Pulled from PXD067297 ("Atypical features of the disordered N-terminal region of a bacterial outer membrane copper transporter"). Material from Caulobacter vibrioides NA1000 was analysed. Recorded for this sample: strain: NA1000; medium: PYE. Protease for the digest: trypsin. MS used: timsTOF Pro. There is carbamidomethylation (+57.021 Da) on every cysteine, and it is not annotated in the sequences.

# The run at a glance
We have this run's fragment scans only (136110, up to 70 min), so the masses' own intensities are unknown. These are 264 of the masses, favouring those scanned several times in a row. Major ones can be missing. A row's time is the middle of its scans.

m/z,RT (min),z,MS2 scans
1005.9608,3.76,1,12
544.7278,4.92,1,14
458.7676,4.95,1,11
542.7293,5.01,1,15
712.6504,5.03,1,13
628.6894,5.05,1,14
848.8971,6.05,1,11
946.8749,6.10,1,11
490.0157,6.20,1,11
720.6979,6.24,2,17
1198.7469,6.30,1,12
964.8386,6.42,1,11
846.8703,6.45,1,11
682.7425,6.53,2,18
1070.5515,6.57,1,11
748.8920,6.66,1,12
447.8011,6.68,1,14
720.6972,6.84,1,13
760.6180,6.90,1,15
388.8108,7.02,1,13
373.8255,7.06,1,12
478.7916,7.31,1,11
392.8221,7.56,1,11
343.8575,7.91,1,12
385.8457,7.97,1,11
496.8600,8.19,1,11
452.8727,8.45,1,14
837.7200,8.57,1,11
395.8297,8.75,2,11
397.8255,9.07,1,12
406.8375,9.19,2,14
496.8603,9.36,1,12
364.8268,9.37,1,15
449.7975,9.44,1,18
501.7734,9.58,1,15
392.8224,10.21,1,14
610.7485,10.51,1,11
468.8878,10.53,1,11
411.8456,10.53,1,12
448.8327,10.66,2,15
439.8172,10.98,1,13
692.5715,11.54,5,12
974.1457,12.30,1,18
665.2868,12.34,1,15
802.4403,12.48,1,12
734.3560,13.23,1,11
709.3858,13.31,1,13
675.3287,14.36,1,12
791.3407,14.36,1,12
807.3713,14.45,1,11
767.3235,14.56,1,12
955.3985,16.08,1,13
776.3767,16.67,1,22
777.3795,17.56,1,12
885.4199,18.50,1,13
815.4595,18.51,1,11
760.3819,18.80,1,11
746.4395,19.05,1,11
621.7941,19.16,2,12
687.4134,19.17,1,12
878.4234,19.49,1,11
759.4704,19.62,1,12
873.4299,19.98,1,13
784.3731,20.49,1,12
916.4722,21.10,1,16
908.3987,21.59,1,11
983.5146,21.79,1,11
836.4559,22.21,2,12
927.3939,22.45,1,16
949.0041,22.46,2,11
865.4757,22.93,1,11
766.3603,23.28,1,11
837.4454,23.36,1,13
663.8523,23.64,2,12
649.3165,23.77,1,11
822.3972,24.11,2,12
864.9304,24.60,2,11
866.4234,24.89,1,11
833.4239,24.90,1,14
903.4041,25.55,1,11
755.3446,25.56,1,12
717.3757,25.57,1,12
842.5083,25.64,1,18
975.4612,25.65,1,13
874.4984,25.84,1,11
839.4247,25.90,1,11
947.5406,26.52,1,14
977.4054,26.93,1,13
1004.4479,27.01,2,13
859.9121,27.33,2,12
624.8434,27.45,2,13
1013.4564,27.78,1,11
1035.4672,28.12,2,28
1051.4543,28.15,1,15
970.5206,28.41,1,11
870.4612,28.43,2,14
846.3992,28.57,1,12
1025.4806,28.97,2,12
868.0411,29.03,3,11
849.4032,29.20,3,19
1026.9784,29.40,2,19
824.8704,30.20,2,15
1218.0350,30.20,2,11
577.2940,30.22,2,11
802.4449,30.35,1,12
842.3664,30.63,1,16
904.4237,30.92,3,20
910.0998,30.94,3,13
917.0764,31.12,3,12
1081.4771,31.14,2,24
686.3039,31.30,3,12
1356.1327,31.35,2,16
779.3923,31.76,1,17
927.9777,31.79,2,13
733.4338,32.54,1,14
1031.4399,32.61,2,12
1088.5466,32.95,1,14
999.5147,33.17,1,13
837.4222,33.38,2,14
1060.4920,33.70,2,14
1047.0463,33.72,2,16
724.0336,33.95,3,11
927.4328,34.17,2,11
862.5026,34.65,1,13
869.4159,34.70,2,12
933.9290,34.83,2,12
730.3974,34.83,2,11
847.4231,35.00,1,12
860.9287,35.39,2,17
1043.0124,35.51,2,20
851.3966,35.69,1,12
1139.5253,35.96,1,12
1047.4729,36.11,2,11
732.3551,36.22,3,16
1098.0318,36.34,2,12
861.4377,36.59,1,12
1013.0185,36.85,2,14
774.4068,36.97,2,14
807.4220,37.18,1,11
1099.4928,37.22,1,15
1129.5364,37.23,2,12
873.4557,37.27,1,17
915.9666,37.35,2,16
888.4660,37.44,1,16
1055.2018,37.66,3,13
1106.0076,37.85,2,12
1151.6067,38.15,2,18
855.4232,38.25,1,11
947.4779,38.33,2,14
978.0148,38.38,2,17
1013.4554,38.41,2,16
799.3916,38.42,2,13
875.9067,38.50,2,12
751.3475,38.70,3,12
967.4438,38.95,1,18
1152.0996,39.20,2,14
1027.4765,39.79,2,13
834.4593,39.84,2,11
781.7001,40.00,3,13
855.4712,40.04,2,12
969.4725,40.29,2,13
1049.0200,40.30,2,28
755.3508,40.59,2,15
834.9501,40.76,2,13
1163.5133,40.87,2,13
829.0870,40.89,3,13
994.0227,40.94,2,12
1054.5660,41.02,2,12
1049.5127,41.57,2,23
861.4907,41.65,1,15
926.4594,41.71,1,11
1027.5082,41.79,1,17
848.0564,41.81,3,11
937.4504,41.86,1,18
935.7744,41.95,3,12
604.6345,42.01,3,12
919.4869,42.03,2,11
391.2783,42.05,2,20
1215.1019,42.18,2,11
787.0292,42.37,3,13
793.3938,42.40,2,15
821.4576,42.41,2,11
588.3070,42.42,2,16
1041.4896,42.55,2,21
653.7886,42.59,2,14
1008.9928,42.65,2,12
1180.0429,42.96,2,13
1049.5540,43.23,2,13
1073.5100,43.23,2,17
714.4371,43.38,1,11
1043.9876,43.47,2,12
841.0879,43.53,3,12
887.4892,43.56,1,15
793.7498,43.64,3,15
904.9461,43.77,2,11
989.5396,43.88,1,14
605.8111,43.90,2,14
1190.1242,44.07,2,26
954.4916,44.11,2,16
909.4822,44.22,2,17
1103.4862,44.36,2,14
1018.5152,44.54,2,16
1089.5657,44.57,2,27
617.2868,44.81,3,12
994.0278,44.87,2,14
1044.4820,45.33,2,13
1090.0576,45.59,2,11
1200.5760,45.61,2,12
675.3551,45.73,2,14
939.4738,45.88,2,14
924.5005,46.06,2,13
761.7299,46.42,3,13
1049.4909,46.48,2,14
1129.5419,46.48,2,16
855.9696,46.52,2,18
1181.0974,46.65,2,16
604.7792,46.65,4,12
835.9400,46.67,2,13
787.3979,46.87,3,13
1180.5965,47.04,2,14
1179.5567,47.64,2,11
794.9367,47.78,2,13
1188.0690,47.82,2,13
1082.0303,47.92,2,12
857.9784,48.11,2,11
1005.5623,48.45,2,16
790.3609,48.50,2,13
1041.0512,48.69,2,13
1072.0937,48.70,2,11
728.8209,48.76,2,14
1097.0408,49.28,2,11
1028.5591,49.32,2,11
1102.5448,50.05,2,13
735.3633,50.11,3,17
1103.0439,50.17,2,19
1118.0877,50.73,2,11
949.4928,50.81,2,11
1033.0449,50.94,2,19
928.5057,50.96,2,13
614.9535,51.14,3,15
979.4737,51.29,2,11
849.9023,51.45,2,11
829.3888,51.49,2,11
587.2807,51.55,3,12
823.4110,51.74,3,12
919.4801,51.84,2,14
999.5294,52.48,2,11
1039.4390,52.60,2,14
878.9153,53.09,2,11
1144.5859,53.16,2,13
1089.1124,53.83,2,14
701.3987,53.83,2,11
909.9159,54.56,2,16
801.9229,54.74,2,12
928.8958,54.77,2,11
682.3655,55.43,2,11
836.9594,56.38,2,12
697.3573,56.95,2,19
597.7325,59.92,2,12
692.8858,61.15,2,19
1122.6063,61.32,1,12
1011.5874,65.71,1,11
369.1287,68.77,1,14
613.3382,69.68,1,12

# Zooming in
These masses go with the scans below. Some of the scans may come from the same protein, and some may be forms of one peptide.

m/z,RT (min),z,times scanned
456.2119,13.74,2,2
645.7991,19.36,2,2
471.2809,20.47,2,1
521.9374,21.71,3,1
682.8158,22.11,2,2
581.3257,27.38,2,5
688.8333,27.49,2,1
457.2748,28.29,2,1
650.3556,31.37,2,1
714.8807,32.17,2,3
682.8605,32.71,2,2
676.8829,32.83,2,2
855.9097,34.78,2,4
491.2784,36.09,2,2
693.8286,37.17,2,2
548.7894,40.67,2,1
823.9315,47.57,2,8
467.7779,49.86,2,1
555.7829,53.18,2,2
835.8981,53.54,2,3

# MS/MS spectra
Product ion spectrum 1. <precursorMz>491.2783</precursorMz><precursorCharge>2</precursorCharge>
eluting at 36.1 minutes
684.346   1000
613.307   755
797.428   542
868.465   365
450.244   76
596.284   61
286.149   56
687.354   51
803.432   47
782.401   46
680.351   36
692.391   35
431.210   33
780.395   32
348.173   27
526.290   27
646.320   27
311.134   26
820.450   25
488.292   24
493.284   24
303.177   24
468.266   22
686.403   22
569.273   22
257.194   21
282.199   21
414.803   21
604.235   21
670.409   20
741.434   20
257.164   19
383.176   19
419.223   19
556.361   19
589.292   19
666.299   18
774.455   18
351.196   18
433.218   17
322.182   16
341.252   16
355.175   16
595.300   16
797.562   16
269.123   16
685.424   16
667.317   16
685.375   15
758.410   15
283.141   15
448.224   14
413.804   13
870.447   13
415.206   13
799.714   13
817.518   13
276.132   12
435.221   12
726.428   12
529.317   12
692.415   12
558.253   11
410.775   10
Best match: LALAYFQR
Confidence: confident
From: Adenine deaminase (CCNA_03284, B8H3Z4)
Explained peaks:
| m/z | ion |
|---|---|
| 276.13 | internal FQ |
| 286.15 | y2-17 |
| 303.18 | y2 |
| 433.22 | y3-17 |
| 450.24 | y3 |
| 595.30 | y4-18 |
| 596.28 | y4-17 |
| 613.31 | y4 |
| 667.32 | y5-17 |
| 684.35 | y5 |
| 780.40 | y6-17 |
| 797.43 | y6 |
| 868.47 | y7 |

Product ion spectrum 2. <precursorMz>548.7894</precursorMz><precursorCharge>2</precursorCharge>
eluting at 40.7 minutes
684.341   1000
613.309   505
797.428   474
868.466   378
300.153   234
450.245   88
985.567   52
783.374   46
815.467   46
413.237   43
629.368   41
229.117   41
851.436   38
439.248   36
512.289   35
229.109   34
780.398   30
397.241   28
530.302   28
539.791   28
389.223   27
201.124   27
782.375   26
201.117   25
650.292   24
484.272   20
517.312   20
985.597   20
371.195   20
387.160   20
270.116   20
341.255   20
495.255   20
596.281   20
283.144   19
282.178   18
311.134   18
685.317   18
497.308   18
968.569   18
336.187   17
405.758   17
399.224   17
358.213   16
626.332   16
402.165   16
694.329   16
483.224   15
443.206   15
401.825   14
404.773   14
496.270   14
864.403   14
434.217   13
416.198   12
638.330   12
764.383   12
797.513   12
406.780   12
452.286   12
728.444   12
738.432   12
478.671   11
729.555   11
Against scan 1, the neutral mass is about 115.02 Da heavier. Recurring here: scan 1's y3, y4, y5, y6 and y7.
Best match: DLALAYFQR
Confidence: confident
From: Adenine deaminase (CCNA_03284, B8H3Z4)
Explained peaks:
| m/z | ion |
|---|---|
| 201.12 | a2 |
| 229.12 | b2 |
| 300.15 | b3 |
| 399.22 | y6^2 |
| 413.24 | b4 |
| 450.25 | y3 |
| 484.27 | b5 |
| 495.26 | internal LAYF |
| 539.79 | precursor-18^2 |
| 596.28 | y4-17 |
| 613.31 | y4 |
| 684.34 | y5 |
| 780.40 | y6-17 |
| 797.43 | y6 |
| 851.44 | y7-17 |
| 868.47 | y7 |

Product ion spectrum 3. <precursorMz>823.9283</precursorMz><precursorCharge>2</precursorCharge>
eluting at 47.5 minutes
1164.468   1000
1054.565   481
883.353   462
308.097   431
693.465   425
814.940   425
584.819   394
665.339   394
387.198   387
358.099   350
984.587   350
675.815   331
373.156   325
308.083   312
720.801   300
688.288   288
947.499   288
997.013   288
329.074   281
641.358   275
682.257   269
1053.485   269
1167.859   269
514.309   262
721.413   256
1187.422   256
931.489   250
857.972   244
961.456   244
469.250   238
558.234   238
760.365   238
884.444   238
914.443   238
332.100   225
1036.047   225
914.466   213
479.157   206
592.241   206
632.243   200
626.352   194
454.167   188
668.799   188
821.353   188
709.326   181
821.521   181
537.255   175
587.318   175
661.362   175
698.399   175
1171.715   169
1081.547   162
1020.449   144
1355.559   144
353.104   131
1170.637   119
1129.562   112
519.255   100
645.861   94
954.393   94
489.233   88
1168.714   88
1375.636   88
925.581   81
Best match: KPIIAAVAGYALGGGCE
Confidence: confident
From: enoyl-CoA hydratase (CCNA_00006, A0A0H3C490)
Explained peaks:
| m/z | ion |
|---|---|
| 308.10 | y2 |
| 479.16 | y5 |
| 592.24 | y6 |
| 693.47 | b7 |
| 814.94 | precursor-18^2 |
| 821.52 | b9 |
| 883.35 | y9 |
| 954.39 | y10 |
| 984.59 | b10 |
| 1053.49 | y11 |
| 1168.71 | b12 |

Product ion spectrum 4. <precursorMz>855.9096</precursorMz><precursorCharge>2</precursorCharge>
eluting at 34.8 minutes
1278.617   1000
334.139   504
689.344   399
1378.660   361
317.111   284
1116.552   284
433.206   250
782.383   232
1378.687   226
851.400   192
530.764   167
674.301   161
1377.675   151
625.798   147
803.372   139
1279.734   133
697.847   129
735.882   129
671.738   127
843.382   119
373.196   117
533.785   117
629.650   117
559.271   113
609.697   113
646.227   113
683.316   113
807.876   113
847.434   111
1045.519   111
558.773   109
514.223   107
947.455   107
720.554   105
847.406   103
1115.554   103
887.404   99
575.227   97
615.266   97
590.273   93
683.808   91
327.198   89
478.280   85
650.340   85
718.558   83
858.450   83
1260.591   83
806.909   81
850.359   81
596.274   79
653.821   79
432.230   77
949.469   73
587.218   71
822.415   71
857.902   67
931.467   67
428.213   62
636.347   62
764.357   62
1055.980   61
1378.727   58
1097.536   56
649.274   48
Best match: VVAHAGEEGPPAYVWE
Confidence: probable
From: Adenine deaminase (CCNA_03284, B8H3Z4)
Explained peaks:
| m/z | ion |
|---|---|
| 334.14 | y2 |
| 433.21 | y3 |
| 478.28 | b5 |
| 596.27 | y4 |
| 689.34 | b14^2 |
| 764.36 | y6 |
| 782.38 | b15^2 |
| 847.41 | precursor-17^2 |
| 947.46 | b10 |
| 1097.54 | b12-18 |
| 1115.55 | b12 |
| 1260.59 | b13-18 |
| 1278.62 | b13 |
| 1377.68 | b14 |
| 1378.69 | b14 isotope |

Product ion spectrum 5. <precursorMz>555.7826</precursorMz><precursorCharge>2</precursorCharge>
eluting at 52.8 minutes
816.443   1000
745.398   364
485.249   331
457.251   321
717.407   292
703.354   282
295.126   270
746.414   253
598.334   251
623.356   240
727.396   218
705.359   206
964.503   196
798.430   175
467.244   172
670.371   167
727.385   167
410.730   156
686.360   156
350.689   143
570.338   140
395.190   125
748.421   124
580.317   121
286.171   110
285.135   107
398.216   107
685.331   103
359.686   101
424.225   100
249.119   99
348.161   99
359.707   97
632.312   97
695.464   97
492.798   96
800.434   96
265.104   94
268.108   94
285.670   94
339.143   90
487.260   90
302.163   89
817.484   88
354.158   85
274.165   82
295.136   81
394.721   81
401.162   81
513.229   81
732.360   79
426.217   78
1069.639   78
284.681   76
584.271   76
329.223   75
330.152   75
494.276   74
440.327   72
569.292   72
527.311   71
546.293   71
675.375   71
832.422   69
Best match: LFHSLFAFE
Confidence: probable
From: enoyl-CoA hydratase (CCNA_00006, A0A0H3C490)
Explained peaks:
| m/z | ion |
|---|---|
| 295.13 | y2 |
| 348.16 | y3-18 |
| 398.22 | b3 |
| 457.25 | a4 |
| 467.24 | b4-18 |
| 485.25 | b4 |
| 513.23 | y4 |
| 570.34 | a5 |
| 580.32 | b5-18 |
| 598.33 | b5 |
| 717.41 | a6 |
| 727.40 | b6-18 |
| 745.40 | b6 |
| 798.43 | b7-18 |
| 816.44 | b7 |

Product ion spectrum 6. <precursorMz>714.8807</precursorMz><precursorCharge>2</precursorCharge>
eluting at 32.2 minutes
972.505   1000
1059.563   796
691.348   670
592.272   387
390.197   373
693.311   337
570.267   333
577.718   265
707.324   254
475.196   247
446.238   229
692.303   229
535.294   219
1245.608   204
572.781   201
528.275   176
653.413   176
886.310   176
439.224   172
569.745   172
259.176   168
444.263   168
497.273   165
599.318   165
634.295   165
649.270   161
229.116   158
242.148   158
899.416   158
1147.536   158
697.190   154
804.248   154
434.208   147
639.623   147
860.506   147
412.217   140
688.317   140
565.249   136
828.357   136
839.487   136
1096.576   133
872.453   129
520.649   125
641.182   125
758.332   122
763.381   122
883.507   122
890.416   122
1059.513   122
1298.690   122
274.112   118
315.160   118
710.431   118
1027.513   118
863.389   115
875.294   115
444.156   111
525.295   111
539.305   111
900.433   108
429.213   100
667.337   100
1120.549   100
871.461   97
Best match: IAGQSPLAVAMNKE
Confidence: likely
From: enoyl-CoA hydratase (CCNA_00006, A0A0H3C490), if the peptide is right
Explained peaks:
| m/z | ion |
|---|---|
| 242.15 | b3 |
| 390.20 | y3 |
| 439.22 | b5-18 |
| 592.27 | y5 |
| 691.35 | y6 |
| 972.51 | y9 |
| 1059.56 | y10 |

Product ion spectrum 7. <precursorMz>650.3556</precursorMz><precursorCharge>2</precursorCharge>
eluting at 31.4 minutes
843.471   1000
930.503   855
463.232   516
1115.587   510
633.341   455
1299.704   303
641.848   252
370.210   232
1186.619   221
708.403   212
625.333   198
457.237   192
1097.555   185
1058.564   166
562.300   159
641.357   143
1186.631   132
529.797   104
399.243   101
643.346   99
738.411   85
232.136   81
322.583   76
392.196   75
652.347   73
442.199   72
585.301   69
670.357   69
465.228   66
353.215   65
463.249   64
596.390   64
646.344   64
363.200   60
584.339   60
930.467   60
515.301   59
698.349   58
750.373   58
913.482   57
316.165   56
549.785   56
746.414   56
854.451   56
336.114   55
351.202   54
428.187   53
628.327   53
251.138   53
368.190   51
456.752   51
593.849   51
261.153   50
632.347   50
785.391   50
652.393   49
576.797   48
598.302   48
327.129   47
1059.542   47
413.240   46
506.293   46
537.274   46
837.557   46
Best match: IAGQSPLAVAMNK
Confidence: confident
From: enoyl-CoA hydratase (CCNA_00006, A0A0H3C490)
Explained peaks:
| m/z | ion |
|---|---|
| 261.15 | y2 |
| 370.21 | b4 |
| 392.20 | y3 |
| 456.75 | y9-18^2 |
| 457.24 | b5 |
| 463.23 | y4 |
| 537.27 | b6-17 |
| 549.79 | y11-17^2 |
| 562.30 | y5 |
| 585.30 | y12-17^2 |
| 633.34 | y6 |
| 641.36 | precursor-18^2 |
| 641.85 | precursor-17^2 |
| 738.41 | b8 |
| 746.41 | y7 |
| 843.47 | y8 |
| 913.48 | y9-17 |
| 930.50 | y9 |
| 1058.56 | y10 |
| 1115.59 | y11 |
| 1186.62 | y12 |
| 1299.70 | precursor |

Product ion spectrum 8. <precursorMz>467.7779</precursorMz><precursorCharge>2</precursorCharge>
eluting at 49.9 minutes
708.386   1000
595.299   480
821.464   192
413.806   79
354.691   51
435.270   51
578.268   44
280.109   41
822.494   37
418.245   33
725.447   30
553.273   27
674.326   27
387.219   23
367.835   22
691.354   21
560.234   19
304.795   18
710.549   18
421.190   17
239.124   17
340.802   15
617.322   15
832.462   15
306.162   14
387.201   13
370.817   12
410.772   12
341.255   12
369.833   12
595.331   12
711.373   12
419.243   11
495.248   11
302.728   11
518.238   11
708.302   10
Best match: LILCFLR
Confidence: confident
From: Adenine deaminase (CCNA_03284, B8H3Z4)
Explained peaks:
| m/z | ion |
|---|---|
| 354.69 | y5^2 |
| 387.20 | internal ILC |
| 418.25 | y3-17 |
| 421.19 | internal LCF |
| 435.27 | y3 |
| 578.27 | y4-17 |
| 595.30 | y4 |
| 691.35 | y5-17 |
| 708.39 | y5 |
| 821.46 | y6 |

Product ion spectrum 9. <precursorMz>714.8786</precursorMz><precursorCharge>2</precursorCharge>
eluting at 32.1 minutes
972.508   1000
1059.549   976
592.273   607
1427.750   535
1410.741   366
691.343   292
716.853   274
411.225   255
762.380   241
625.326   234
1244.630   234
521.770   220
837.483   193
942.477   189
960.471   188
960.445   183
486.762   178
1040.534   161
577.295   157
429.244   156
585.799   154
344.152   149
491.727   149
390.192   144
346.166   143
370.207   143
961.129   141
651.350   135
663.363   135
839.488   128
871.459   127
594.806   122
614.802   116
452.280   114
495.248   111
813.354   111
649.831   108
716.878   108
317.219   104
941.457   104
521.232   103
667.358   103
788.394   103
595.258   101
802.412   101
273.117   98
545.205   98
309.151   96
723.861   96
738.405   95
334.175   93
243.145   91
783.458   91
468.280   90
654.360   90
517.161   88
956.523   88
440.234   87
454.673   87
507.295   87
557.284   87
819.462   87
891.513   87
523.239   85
Relative to scan 7, the neutral mass is about 129.05 Da heavier. Recurring here: scan 7's b4 and b8. Shifted by that mass: that scan's y2 to 390.19 (y3 here), y3 to 521.23 (y4 here), y4 to 592.27 (y5 here), y5 to 691.34 (y6 here), y6 to 762.38 (y7 here).
Best match: IAGQSPLAVAMNKE
Confidence: confident
From: enoyl-CoA hydratase (CCNA_00006, A0A0H3C490)
Explained peaks:
| m/z | ion |
|---|---|
| 243.15 | internal NK |
| 273.12 | internal GQS |
| 370.21 | b4 |
| 390.19 | y3 |
| 486.76 | y9^2 |
| 521.23 | y4 |
| 521.77 | y10-17^2 |
| 585.80 | y11-17^2 |
| 592.27 | y5 |
| 649.83 | y13-17^2 |
| 691.34 | y6 |
| 738.41 | b8 |
| 762.38 | y7 |
| 819.46 | b9-18 |
| 837.48 | b9 |
| 972.51 | y9 |
| 1059.55 | y10 |
| 1244.63 | y12 |

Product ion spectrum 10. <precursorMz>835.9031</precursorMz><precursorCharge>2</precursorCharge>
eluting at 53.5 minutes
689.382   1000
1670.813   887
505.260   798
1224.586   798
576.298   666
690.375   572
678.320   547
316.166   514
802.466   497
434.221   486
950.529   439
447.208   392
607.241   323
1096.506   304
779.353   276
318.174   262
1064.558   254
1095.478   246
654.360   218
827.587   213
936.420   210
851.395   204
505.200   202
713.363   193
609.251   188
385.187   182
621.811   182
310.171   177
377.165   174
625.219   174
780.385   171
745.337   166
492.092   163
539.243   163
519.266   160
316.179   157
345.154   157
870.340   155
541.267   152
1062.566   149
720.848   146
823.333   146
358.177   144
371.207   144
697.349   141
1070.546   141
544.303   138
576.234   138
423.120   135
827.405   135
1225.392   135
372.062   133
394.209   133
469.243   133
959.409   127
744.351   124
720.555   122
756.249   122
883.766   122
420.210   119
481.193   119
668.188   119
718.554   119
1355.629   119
Best match: LAMMCDFILAADTAK
Confidence: confident
From: enoyl-CoA hydratase (CCNA_00006, A0A0H3C490)
Explained peaks:
| m/z | ion |
|---|---|
| 316.17 | b3 |
| 423.12 | internal MMC |
| 434.22 | y4 |
| 447.21 | b4 |
| 505.26 | y5 |
| 576.30 | y6 |
| 607.24 | b5 |
| 678.32 | y12^2 |
| 689.38 | y7 |
| 779.35 | y14^2 |
| 802.47 | y8 |
| 1064.56 | y10 |
| 1224.59 | y11 |
| 1355.63 | y12 |

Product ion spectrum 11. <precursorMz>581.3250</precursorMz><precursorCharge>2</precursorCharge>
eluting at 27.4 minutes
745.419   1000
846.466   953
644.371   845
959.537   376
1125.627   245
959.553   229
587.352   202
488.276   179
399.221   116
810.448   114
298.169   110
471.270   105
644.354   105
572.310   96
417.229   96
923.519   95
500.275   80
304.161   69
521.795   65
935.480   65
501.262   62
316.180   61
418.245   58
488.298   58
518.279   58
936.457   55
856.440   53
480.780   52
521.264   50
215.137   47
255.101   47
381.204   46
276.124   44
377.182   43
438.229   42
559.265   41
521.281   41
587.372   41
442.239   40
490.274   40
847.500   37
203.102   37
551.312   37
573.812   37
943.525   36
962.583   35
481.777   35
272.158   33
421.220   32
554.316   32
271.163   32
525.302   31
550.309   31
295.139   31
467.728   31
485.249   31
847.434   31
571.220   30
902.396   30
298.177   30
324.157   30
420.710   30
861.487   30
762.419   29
Best match: TTLTTGVALER
Confidence: confident
From: enoyl-CoA hydratase (CCNA_00006, A0A0H3C490)
Explained peaks:
| m/z | ion |
|---|---|
| 203.10 | b2 |
| 215.14 | internal TL |
| 298.18 | b3-18 |
| 304.16 | y2 |
| 399.22 | b4-18 |
| 417.23 | b4 |
| 471.27 | y9-18^2 |
| 488.28 | y4 |
| 500.28 | b5-18 |
| 518.28 | b5 |
| 521.80 | y10-18^2 |
| 587.35 | y5 |
| 644.37 | y6 |
| 745.42 | b8 |
| 846.47 | y8 |
| 959.55 | y9 |

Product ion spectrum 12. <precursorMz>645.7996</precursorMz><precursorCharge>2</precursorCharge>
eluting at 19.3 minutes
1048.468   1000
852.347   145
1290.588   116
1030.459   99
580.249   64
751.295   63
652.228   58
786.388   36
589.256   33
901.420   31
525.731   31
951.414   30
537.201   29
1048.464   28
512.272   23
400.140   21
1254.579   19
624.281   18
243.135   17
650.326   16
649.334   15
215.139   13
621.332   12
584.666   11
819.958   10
Best match: LEPVTVDHHDE
Confidence: confident
From: Ribosomal-protein-alanine acetyltransferase (CCNA_00727, A0A0H3C652)
Explained peaks:
| m/z | ion |
|---|---|
| 215.14 | a2 |
| 243.14 | b2 |
| 400.14 | y3 |
| 512.27 | internal PVTVD |
| 537.20 | y4 |
| 580.25 | y10-18^2 |
| 589.26 | y10^2 |
| 652.23 | y5 |
| 751.30 | y6 |
| 852.35 | y7 |
| 951.41 | y8 |
| 1030.46 | y9-18 |
| 1048.47 | y9 |
| 1290.59 | precursor |

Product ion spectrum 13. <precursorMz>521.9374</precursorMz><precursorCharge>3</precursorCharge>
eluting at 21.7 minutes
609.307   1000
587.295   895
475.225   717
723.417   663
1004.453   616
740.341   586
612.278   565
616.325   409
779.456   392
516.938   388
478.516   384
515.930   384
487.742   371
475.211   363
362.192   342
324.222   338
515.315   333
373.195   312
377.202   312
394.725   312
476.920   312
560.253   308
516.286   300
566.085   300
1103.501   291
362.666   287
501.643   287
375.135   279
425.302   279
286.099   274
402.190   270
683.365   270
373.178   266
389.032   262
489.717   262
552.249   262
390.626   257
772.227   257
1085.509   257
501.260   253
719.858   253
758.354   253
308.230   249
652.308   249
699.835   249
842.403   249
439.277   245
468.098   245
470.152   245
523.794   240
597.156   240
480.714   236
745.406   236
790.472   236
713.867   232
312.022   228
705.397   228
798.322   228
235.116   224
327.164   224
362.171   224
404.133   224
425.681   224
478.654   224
Best match: HPLLVYTQHGAGDR
Confidence: confident
From: Glycerophosphotransferase-related protein (CCNA_01225, A0A0H3C7F6)
Explained peaks:
| m/z | ion |
|---|---|
| 235.12 | b2 |
| 475.23 | y5 |
| 515.93 | precursor-18^3 |
| 612.28 | y6 |
| 705.40 | b6-18 |
| 713.87 | y13^2 |
| 723.42 | b6 |
| 740.34 | y7 |
| 1004.45 | y9 |
| 1085.51 | y10-18 |
| 1103.50 | y10 |

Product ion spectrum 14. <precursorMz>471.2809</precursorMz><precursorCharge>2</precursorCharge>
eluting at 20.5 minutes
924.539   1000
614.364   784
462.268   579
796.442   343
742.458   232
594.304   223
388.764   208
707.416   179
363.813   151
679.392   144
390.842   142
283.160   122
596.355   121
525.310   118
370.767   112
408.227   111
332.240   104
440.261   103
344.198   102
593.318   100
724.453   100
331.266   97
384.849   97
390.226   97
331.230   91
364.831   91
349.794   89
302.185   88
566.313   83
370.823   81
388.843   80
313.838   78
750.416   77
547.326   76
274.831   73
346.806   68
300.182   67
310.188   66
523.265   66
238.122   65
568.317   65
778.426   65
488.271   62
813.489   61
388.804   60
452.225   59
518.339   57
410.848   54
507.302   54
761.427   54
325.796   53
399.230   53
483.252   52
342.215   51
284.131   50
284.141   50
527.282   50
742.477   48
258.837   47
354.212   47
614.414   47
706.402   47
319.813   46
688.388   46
Best match: QAKPWLAK
Confidence: confident
From: Adenine deaminase (CCNA_03284, B8H3Z4)
Explained peaks:
| m/z | ion |
|---|---|
| 310.19 | b3-18 |
| 331.23 | y3 |
| 408.23 | b4-17 |
| 462.27 | precursor-18^2 |
| 593.32 | b5-18 |
| 594.30 | b5-17 |
| 614.36 | y5 |
| 706.40 | b6-18 |
| 742.46 | y6 |
| 778.43 | b7-17 |
| 813.49 | y7 |

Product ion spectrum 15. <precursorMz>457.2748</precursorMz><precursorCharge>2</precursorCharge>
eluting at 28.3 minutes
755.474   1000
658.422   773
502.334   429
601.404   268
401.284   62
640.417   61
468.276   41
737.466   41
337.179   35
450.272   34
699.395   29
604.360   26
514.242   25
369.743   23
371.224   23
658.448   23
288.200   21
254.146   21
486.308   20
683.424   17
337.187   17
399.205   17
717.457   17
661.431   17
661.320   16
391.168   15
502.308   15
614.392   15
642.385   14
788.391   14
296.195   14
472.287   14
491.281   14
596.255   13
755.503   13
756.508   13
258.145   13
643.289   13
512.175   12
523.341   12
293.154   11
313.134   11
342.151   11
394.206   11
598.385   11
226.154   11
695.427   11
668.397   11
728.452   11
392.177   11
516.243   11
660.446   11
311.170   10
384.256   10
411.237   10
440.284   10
Best match: SAPGVTLIR
Confidence: confident
From: enoyl-CoA hydratase (CCNA_00006, A0A0H3C490)
Explained peaks:
| m/z | ion |
|---|---|
| 258.15 | internal GVT |
| 288.20 | y2 |
| 384.26 | y3-17 |
| 394.21 | b5-18 |
| 401.28 | y3 |
| 502.33 | y4 |
| 601.40 | y5 |
| 640.42 | y6-18 |
| 658.42 | y6 |
| 737.47 | y7-18 |
| 755.47 | y7 |

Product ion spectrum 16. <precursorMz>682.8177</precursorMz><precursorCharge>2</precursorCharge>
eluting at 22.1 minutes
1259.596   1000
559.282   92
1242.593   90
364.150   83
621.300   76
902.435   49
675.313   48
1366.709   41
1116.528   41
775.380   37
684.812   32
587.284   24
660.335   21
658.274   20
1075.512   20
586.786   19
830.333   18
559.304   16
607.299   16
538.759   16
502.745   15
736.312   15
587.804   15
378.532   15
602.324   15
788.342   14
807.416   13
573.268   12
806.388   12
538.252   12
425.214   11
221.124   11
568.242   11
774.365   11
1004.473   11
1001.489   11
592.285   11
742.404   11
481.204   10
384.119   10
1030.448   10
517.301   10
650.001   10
Best match: TFDVQNTPASER
Confidence: probable
From: Glycerophosphotransferase-related protein (CCNA_01225, A0A0H3C7F6)
Explained peaks:
| m/z | ion |
|---|---|
| 364.15 | b3 |
| 559.28 | y5 |
| 573.27 | b5-18 |
| 660.34 | y6 |
| 774.37 | y7 |
| 788.34 | b7-18 |
| 902.44 | y8 |
| 1001.49 | y9 |
| 1116.53 | y10 |

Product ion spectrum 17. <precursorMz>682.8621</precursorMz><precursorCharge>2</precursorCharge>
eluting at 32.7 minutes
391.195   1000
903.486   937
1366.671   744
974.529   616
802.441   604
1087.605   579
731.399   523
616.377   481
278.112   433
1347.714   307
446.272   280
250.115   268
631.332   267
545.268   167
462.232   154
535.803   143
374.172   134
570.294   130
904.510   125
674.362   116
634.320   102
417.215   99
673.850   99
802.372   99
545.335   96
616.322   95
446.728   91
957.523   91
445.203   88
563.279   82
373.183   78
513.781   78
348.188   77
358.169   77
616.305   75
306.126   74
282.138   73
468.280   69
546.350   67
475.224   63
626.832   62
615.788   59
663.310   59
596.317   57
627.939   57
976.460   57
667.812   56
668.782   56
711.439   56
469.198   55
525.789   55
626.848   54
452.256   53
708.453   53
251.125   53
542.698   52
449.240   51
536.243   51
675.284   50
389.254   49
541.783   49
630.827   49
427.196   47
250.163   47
Best match: NYLATADAVGLTR
Confidence: confident
From: Adenine deaminase (CCNA_03284, B8H3Z4)
Explained peaks:
| m/z | ion |
|---|---|
| 250.12 | a2 |
| 278.11 | b2 |
| 348.19 | internal YLA |
| 373.18 | b3-18 |
| 374.17 | b3-17 |
| 389.25 | y3 |
| 391.20 | b3 |
| 445.20 | b4-17 |
| 446.27 | y4 |
| 449.24 | internal YLAT |
| 452.26 | y9^2 |
| 462.23 | b4 |
| 535.80 | y11-17^2 |
| 545.27 | b5-18 |
| 545.34 | y5 |
| 563.28 | b5 |
| 616.31 | b6-18 |
| 616.38 | y6 |
| 634.32 | b6 |
| 673.85 | precursor-18^2 |
| 674.36 | precursor-17^2 |
| 731.40 | y7 |
| 802.37 | b8-18 |
| 802.44 | y8 |
| 903.49 | y9 |
| 974.53 | y10 |
| 976.46 | b10 |
| 1087.61 | y11 |

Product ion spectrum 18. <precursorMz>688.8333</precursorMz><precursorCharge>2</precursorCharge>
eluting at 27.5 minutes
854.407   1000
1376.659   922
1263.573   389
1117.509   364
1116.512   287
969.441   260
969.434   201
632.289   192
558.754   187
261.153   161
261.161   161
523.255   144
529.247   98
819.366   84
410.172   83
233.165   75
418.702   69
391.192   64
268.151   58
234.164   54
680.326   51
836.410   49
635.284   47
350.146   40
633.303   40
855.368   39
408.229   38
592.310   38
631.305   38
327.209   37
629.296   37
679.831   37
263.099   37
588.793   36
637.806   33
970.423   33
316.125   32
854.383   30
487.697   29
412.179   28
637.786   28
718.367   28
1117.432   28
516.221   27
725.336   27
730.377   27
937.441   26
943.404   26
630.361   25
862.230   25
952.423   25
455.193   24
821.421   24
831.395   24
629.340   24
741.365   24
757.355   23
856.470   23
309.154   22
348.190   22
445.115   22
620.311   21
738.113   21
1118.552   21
Best match: IFFDPQTHTDR
Confidence: confident
From: Adenine deaminase (CCNA_03284, B8H3Z4)
Explained peaks:
| m/z | ion |
|---|---|
| 233.17 | a2 |
| 261.16 | b2 |
| 391.19 | y3 |
| 408.23 | b3 |
| 410.17 | internal FFD |
| 418.70 | y7-18^2 |
| 523.26 | b4 |
| 558.75 | y9^2 |
| 592.31 | a5 |
| 620.31 | b5 |
| 629.30 | y5 |
| 632.29 | y10^2 |
| 679.83 | precursor-18^2 |
| 680.33 | precursor-17^2 |
| 757.36 | y6 |
| 831.40 | b7-18 |
| 836.41 | y7-18 |
| 854.41 | y7 |
| 952.42 | y8-17 |
| 969.44 | y8 |
| 1116.51 | y9 |
| 1117.51 | y9 isotope |
| 1263.57 | y10 |
| 1376.66 | precursor |

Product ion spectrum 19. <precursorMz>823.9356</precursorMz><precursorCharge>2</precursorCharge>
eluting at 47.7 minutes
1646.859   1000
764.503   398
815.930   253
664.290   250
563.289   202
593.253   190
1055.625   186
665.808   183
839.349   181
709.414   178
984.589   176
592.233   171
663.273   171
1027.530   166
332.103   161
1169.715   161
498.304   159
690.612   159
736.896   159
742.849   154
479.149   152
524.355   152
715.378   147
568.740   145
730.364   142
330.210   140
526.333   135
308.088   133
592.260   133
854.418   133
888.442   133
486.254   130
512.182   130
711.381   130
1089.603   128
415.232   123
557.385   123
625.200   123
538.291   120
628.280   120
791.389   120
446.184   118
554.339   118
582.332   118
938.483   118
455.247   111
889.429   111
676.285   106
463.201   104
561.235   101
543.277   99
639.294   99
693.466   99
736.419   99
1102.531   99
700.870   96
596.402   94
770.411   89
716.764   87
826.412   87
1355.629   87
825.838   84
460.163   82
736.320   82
The same precursor as scan 3 and at about the same time. Recurring here: that scan's b7, b10, y2, y5 and y6.
Best match: KPIIAAVAGYALGGGCE
Confidence: probable
From: enoyl-CoA hydratase (CCNA_00006, A0A0H3C490)
Explained peaks:
| m/z | ion |
|---|---|
| 308.09 | y2 |
| 479.15 | y5 |
| 592.23 | y6 |
| 663.27 | y7 |
| 693.47 | b7 |
| 764.50 | b8 |
| 984.59 | b10 |
| 1055.63 | b11 |
| 1646.86 | precursor |

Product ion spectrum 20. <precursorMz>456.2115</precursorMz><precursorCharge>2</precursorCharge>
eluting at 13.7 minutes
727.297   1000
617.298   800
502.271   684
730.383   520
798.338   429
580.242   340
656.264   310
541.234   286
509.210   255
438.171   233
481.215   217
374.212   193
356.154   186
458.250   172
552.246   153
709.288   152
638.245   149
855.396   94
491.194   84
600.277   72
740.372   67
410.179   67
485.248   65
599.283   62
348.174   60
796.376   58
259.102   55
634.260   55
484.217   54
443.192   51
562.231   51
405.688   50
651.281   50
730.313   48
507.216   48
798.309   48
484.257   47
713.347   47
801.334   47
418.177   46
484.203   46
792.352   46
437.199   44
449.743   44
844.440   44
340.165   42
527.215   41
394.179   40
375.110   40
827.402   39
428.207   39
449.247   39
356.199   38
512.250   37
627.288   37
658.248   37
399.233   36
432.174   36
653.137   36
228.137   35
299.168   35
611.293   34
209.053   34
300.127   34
Best match: LAADGGAHAE
Confidence: confident
From: Adenine deaminase (CCNA_03284, B8H3Z4)
Explained peaks:
| m/z | ion |
|---|---|
| 356.15 | y3 |
| 428.21 | b5 |
| 484.22 | y5 |
| 541.23 | y6 |
| 638.25 | y7-18 |
| 656.26 | y7 |
| 709.29 | y8-18 |
| 727.30 | y8 |
| 798.34 | y9 |

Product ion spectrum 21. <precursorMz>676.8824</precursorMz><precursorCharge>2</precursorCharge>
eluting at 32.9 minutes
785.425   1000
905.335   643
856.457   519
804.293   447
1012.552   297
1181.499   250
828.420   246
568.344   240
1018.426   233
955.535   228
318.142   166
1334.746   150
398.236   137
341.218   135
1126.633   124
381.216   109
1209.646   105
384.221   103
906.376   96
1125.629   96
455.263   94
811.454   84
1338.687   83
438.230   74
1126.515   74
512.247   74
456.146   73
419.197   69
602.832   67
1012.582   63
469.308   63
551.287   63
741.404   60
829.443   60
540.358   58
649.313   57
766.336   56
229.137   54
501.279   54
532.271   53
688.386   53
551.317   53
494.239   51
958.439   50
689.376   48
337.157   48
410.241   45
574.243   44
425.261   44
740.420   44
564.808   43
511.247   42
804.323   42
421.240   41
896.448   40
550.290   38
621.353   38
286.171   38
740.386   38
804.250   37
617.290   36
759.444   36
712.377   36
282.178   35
Best match: INLGVAPGIGGTQR
Confidence: probable
From: enoyl-CoA hydratase (CCNA_00006, A0A0H3C490)
Explained peaks:
| m/z | ion |
|---|---|
| 341.22 | b3 |
| 381.22 | b4-17 |
| 384.22 | internal NLGV |
| 398.24 | b4 |
| 551.32 | b6-17 |
| 568.34 | b6 |
| 688.39 | y7 |
| 785.43 | y8 |
| 856.46 | y9 |
| 955.54 | y10 |
| 1012.55 | y11 |
| 1125.63 | y12 |
| 1126.63 | y12 isotope |

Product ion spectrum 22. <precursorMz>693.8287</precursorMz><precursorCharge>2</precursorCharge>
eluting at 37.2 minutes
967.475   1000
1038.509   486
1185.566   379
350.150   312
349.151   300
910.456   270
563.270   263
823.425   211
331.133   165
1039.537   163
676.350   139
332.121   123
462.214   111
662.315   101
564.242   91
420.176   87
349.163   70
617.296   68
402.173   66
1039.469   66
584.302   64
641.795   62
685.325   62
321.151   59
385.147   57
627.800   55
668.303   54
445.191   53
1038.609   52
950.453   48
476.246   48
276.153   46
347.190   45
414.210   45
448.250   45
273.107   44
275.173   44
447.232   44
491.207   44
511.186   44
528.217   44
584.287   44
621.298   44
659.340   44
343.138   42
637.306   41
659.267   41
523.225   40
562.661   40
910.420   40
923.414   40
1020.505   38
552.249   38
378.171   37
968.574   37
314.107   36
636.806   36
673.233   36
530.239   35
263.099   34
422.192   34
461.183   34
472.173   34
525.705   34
Best match: NSFAGSFLTDAEK
Confidence: confident
From: Adenine deaminase (CCNA_03284, B8H3Z4)
Explained peaks:
| m/z | ion |
|---|---|
| 276.15 | y2 |
| 321.15 | a3 |
| 332.12 | b3-17 |
| 347.19 | y3 |
| 349.15 | b3 |
| 402.17 | b4-18 |
| 445.19 | y4-17 |
| 462.21 | y4 |
| 563.27 | y5 |
| 564.24 | b6 |
| 584.29 | y11-18^2 |
| 627.80 | y12-18^2 |
| 636.81 | y12^2 |
| 637.31 | y12^2 isotope |
| 676.35 | y6 |
| 685.33 | precursor-17^2 |
| 823.43 | y7 |
| 910.46 | y8 |
| 950.45 | y9-17 |
| 967.48 | y9 |
| 1020.51 | y10-18 |
| 1038.51 | y10 |
| 1185.57 | y11 |

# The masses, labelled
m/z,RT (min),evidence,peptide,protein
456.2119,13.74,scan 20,LAADGGAHAE,CCNA_03284
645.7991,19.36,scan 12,LEPVTVDHHDE,Ribosomal-protein-alanine acetyltransferase (A0A0H3C652)
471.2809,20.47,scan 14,QAKPWLAK,CCNA_03284
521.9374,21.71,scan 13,HPLLVYTQHGAGDR,Glycerophosphotransferase-related protein (A0A0H3C7F6)
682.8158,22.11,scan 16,TFDVQNTPASER,Glycerophosphotransferase-related protein (A0A0H3C7F6)
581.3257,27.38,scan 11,TTLTTGVALER,enoyl-CoA hydratase (A0A0H3C490)
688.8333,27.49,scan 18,IFFDPQTHTDR,CCNA_03284
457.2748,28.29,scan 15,SAPGVTLIR,enoyl-CoA hydratase (A0A0H3C490)
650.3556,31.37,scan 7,IAGQSPLAVAMNK,enoyl-CoA hydratase (A0A0H3C490)
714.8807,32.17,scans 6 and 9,IAGQSPLAVAMNKE,enoyl-CoA hydratase (A0A0H3C490)
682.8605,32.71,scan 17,NYLATADAVGLTR,CCNA_03284
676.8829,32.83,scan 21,INLGVAPGIGGTQR,enoyl-CoA hydratase (A0A0H3C490)
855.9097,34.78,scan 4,VVAHAGEEGPPAYVWE,CCNA_03284
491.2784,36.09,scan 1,LALAYFQR,CCNA_03284
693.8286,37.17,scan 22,NSFAGSFLTDAEK,CCNA_03284
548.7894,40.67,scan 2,DLALAYFQR,CCNA_03284
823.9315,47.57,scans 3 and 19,KPIIAAVAGYALGGGCE,enoyl-CoA hydratase (A0A0H3C490)
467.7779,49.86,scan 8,LILCFLR,CCNA_03284
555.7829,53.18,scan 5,LFHSLFAFE,enoyl-CoA hydratase (A0A0H3C490)
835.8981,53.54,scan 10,LAMMCDFILAADTAK,enoyl-CoA hydratase (A0A0H3C490)

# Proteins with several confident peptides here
- Scans 1, 2, 4, 8, 14, 17, 18, 20 and 22: 9 peptides of Adenine deaminase (CCNA_03284, B8H3Z4). These scans cover residues 86-115, 143-149, 162-169, 201-216, 297-309 and 318-330 of its 344 residues.
- Scans 3, 5, 7, 9, 10, 11, 15, 19 and 21: 8 peptides of enoyl-CoA hydratase (CCNA_00006, A0A0H3C490). These scans cover residues 14-22, 100-131, 137-150, 201-214, 222-232 and 234-242 of its 262 residues. Scan 6 may belong here too.
- Scans 13 and 16: 2 peptides of Glycerophosphotransferase-related protein (CCNA_01225, A0A0H3C7F6). These scans cover residues 117-130 and 351-362 of its 375 residues.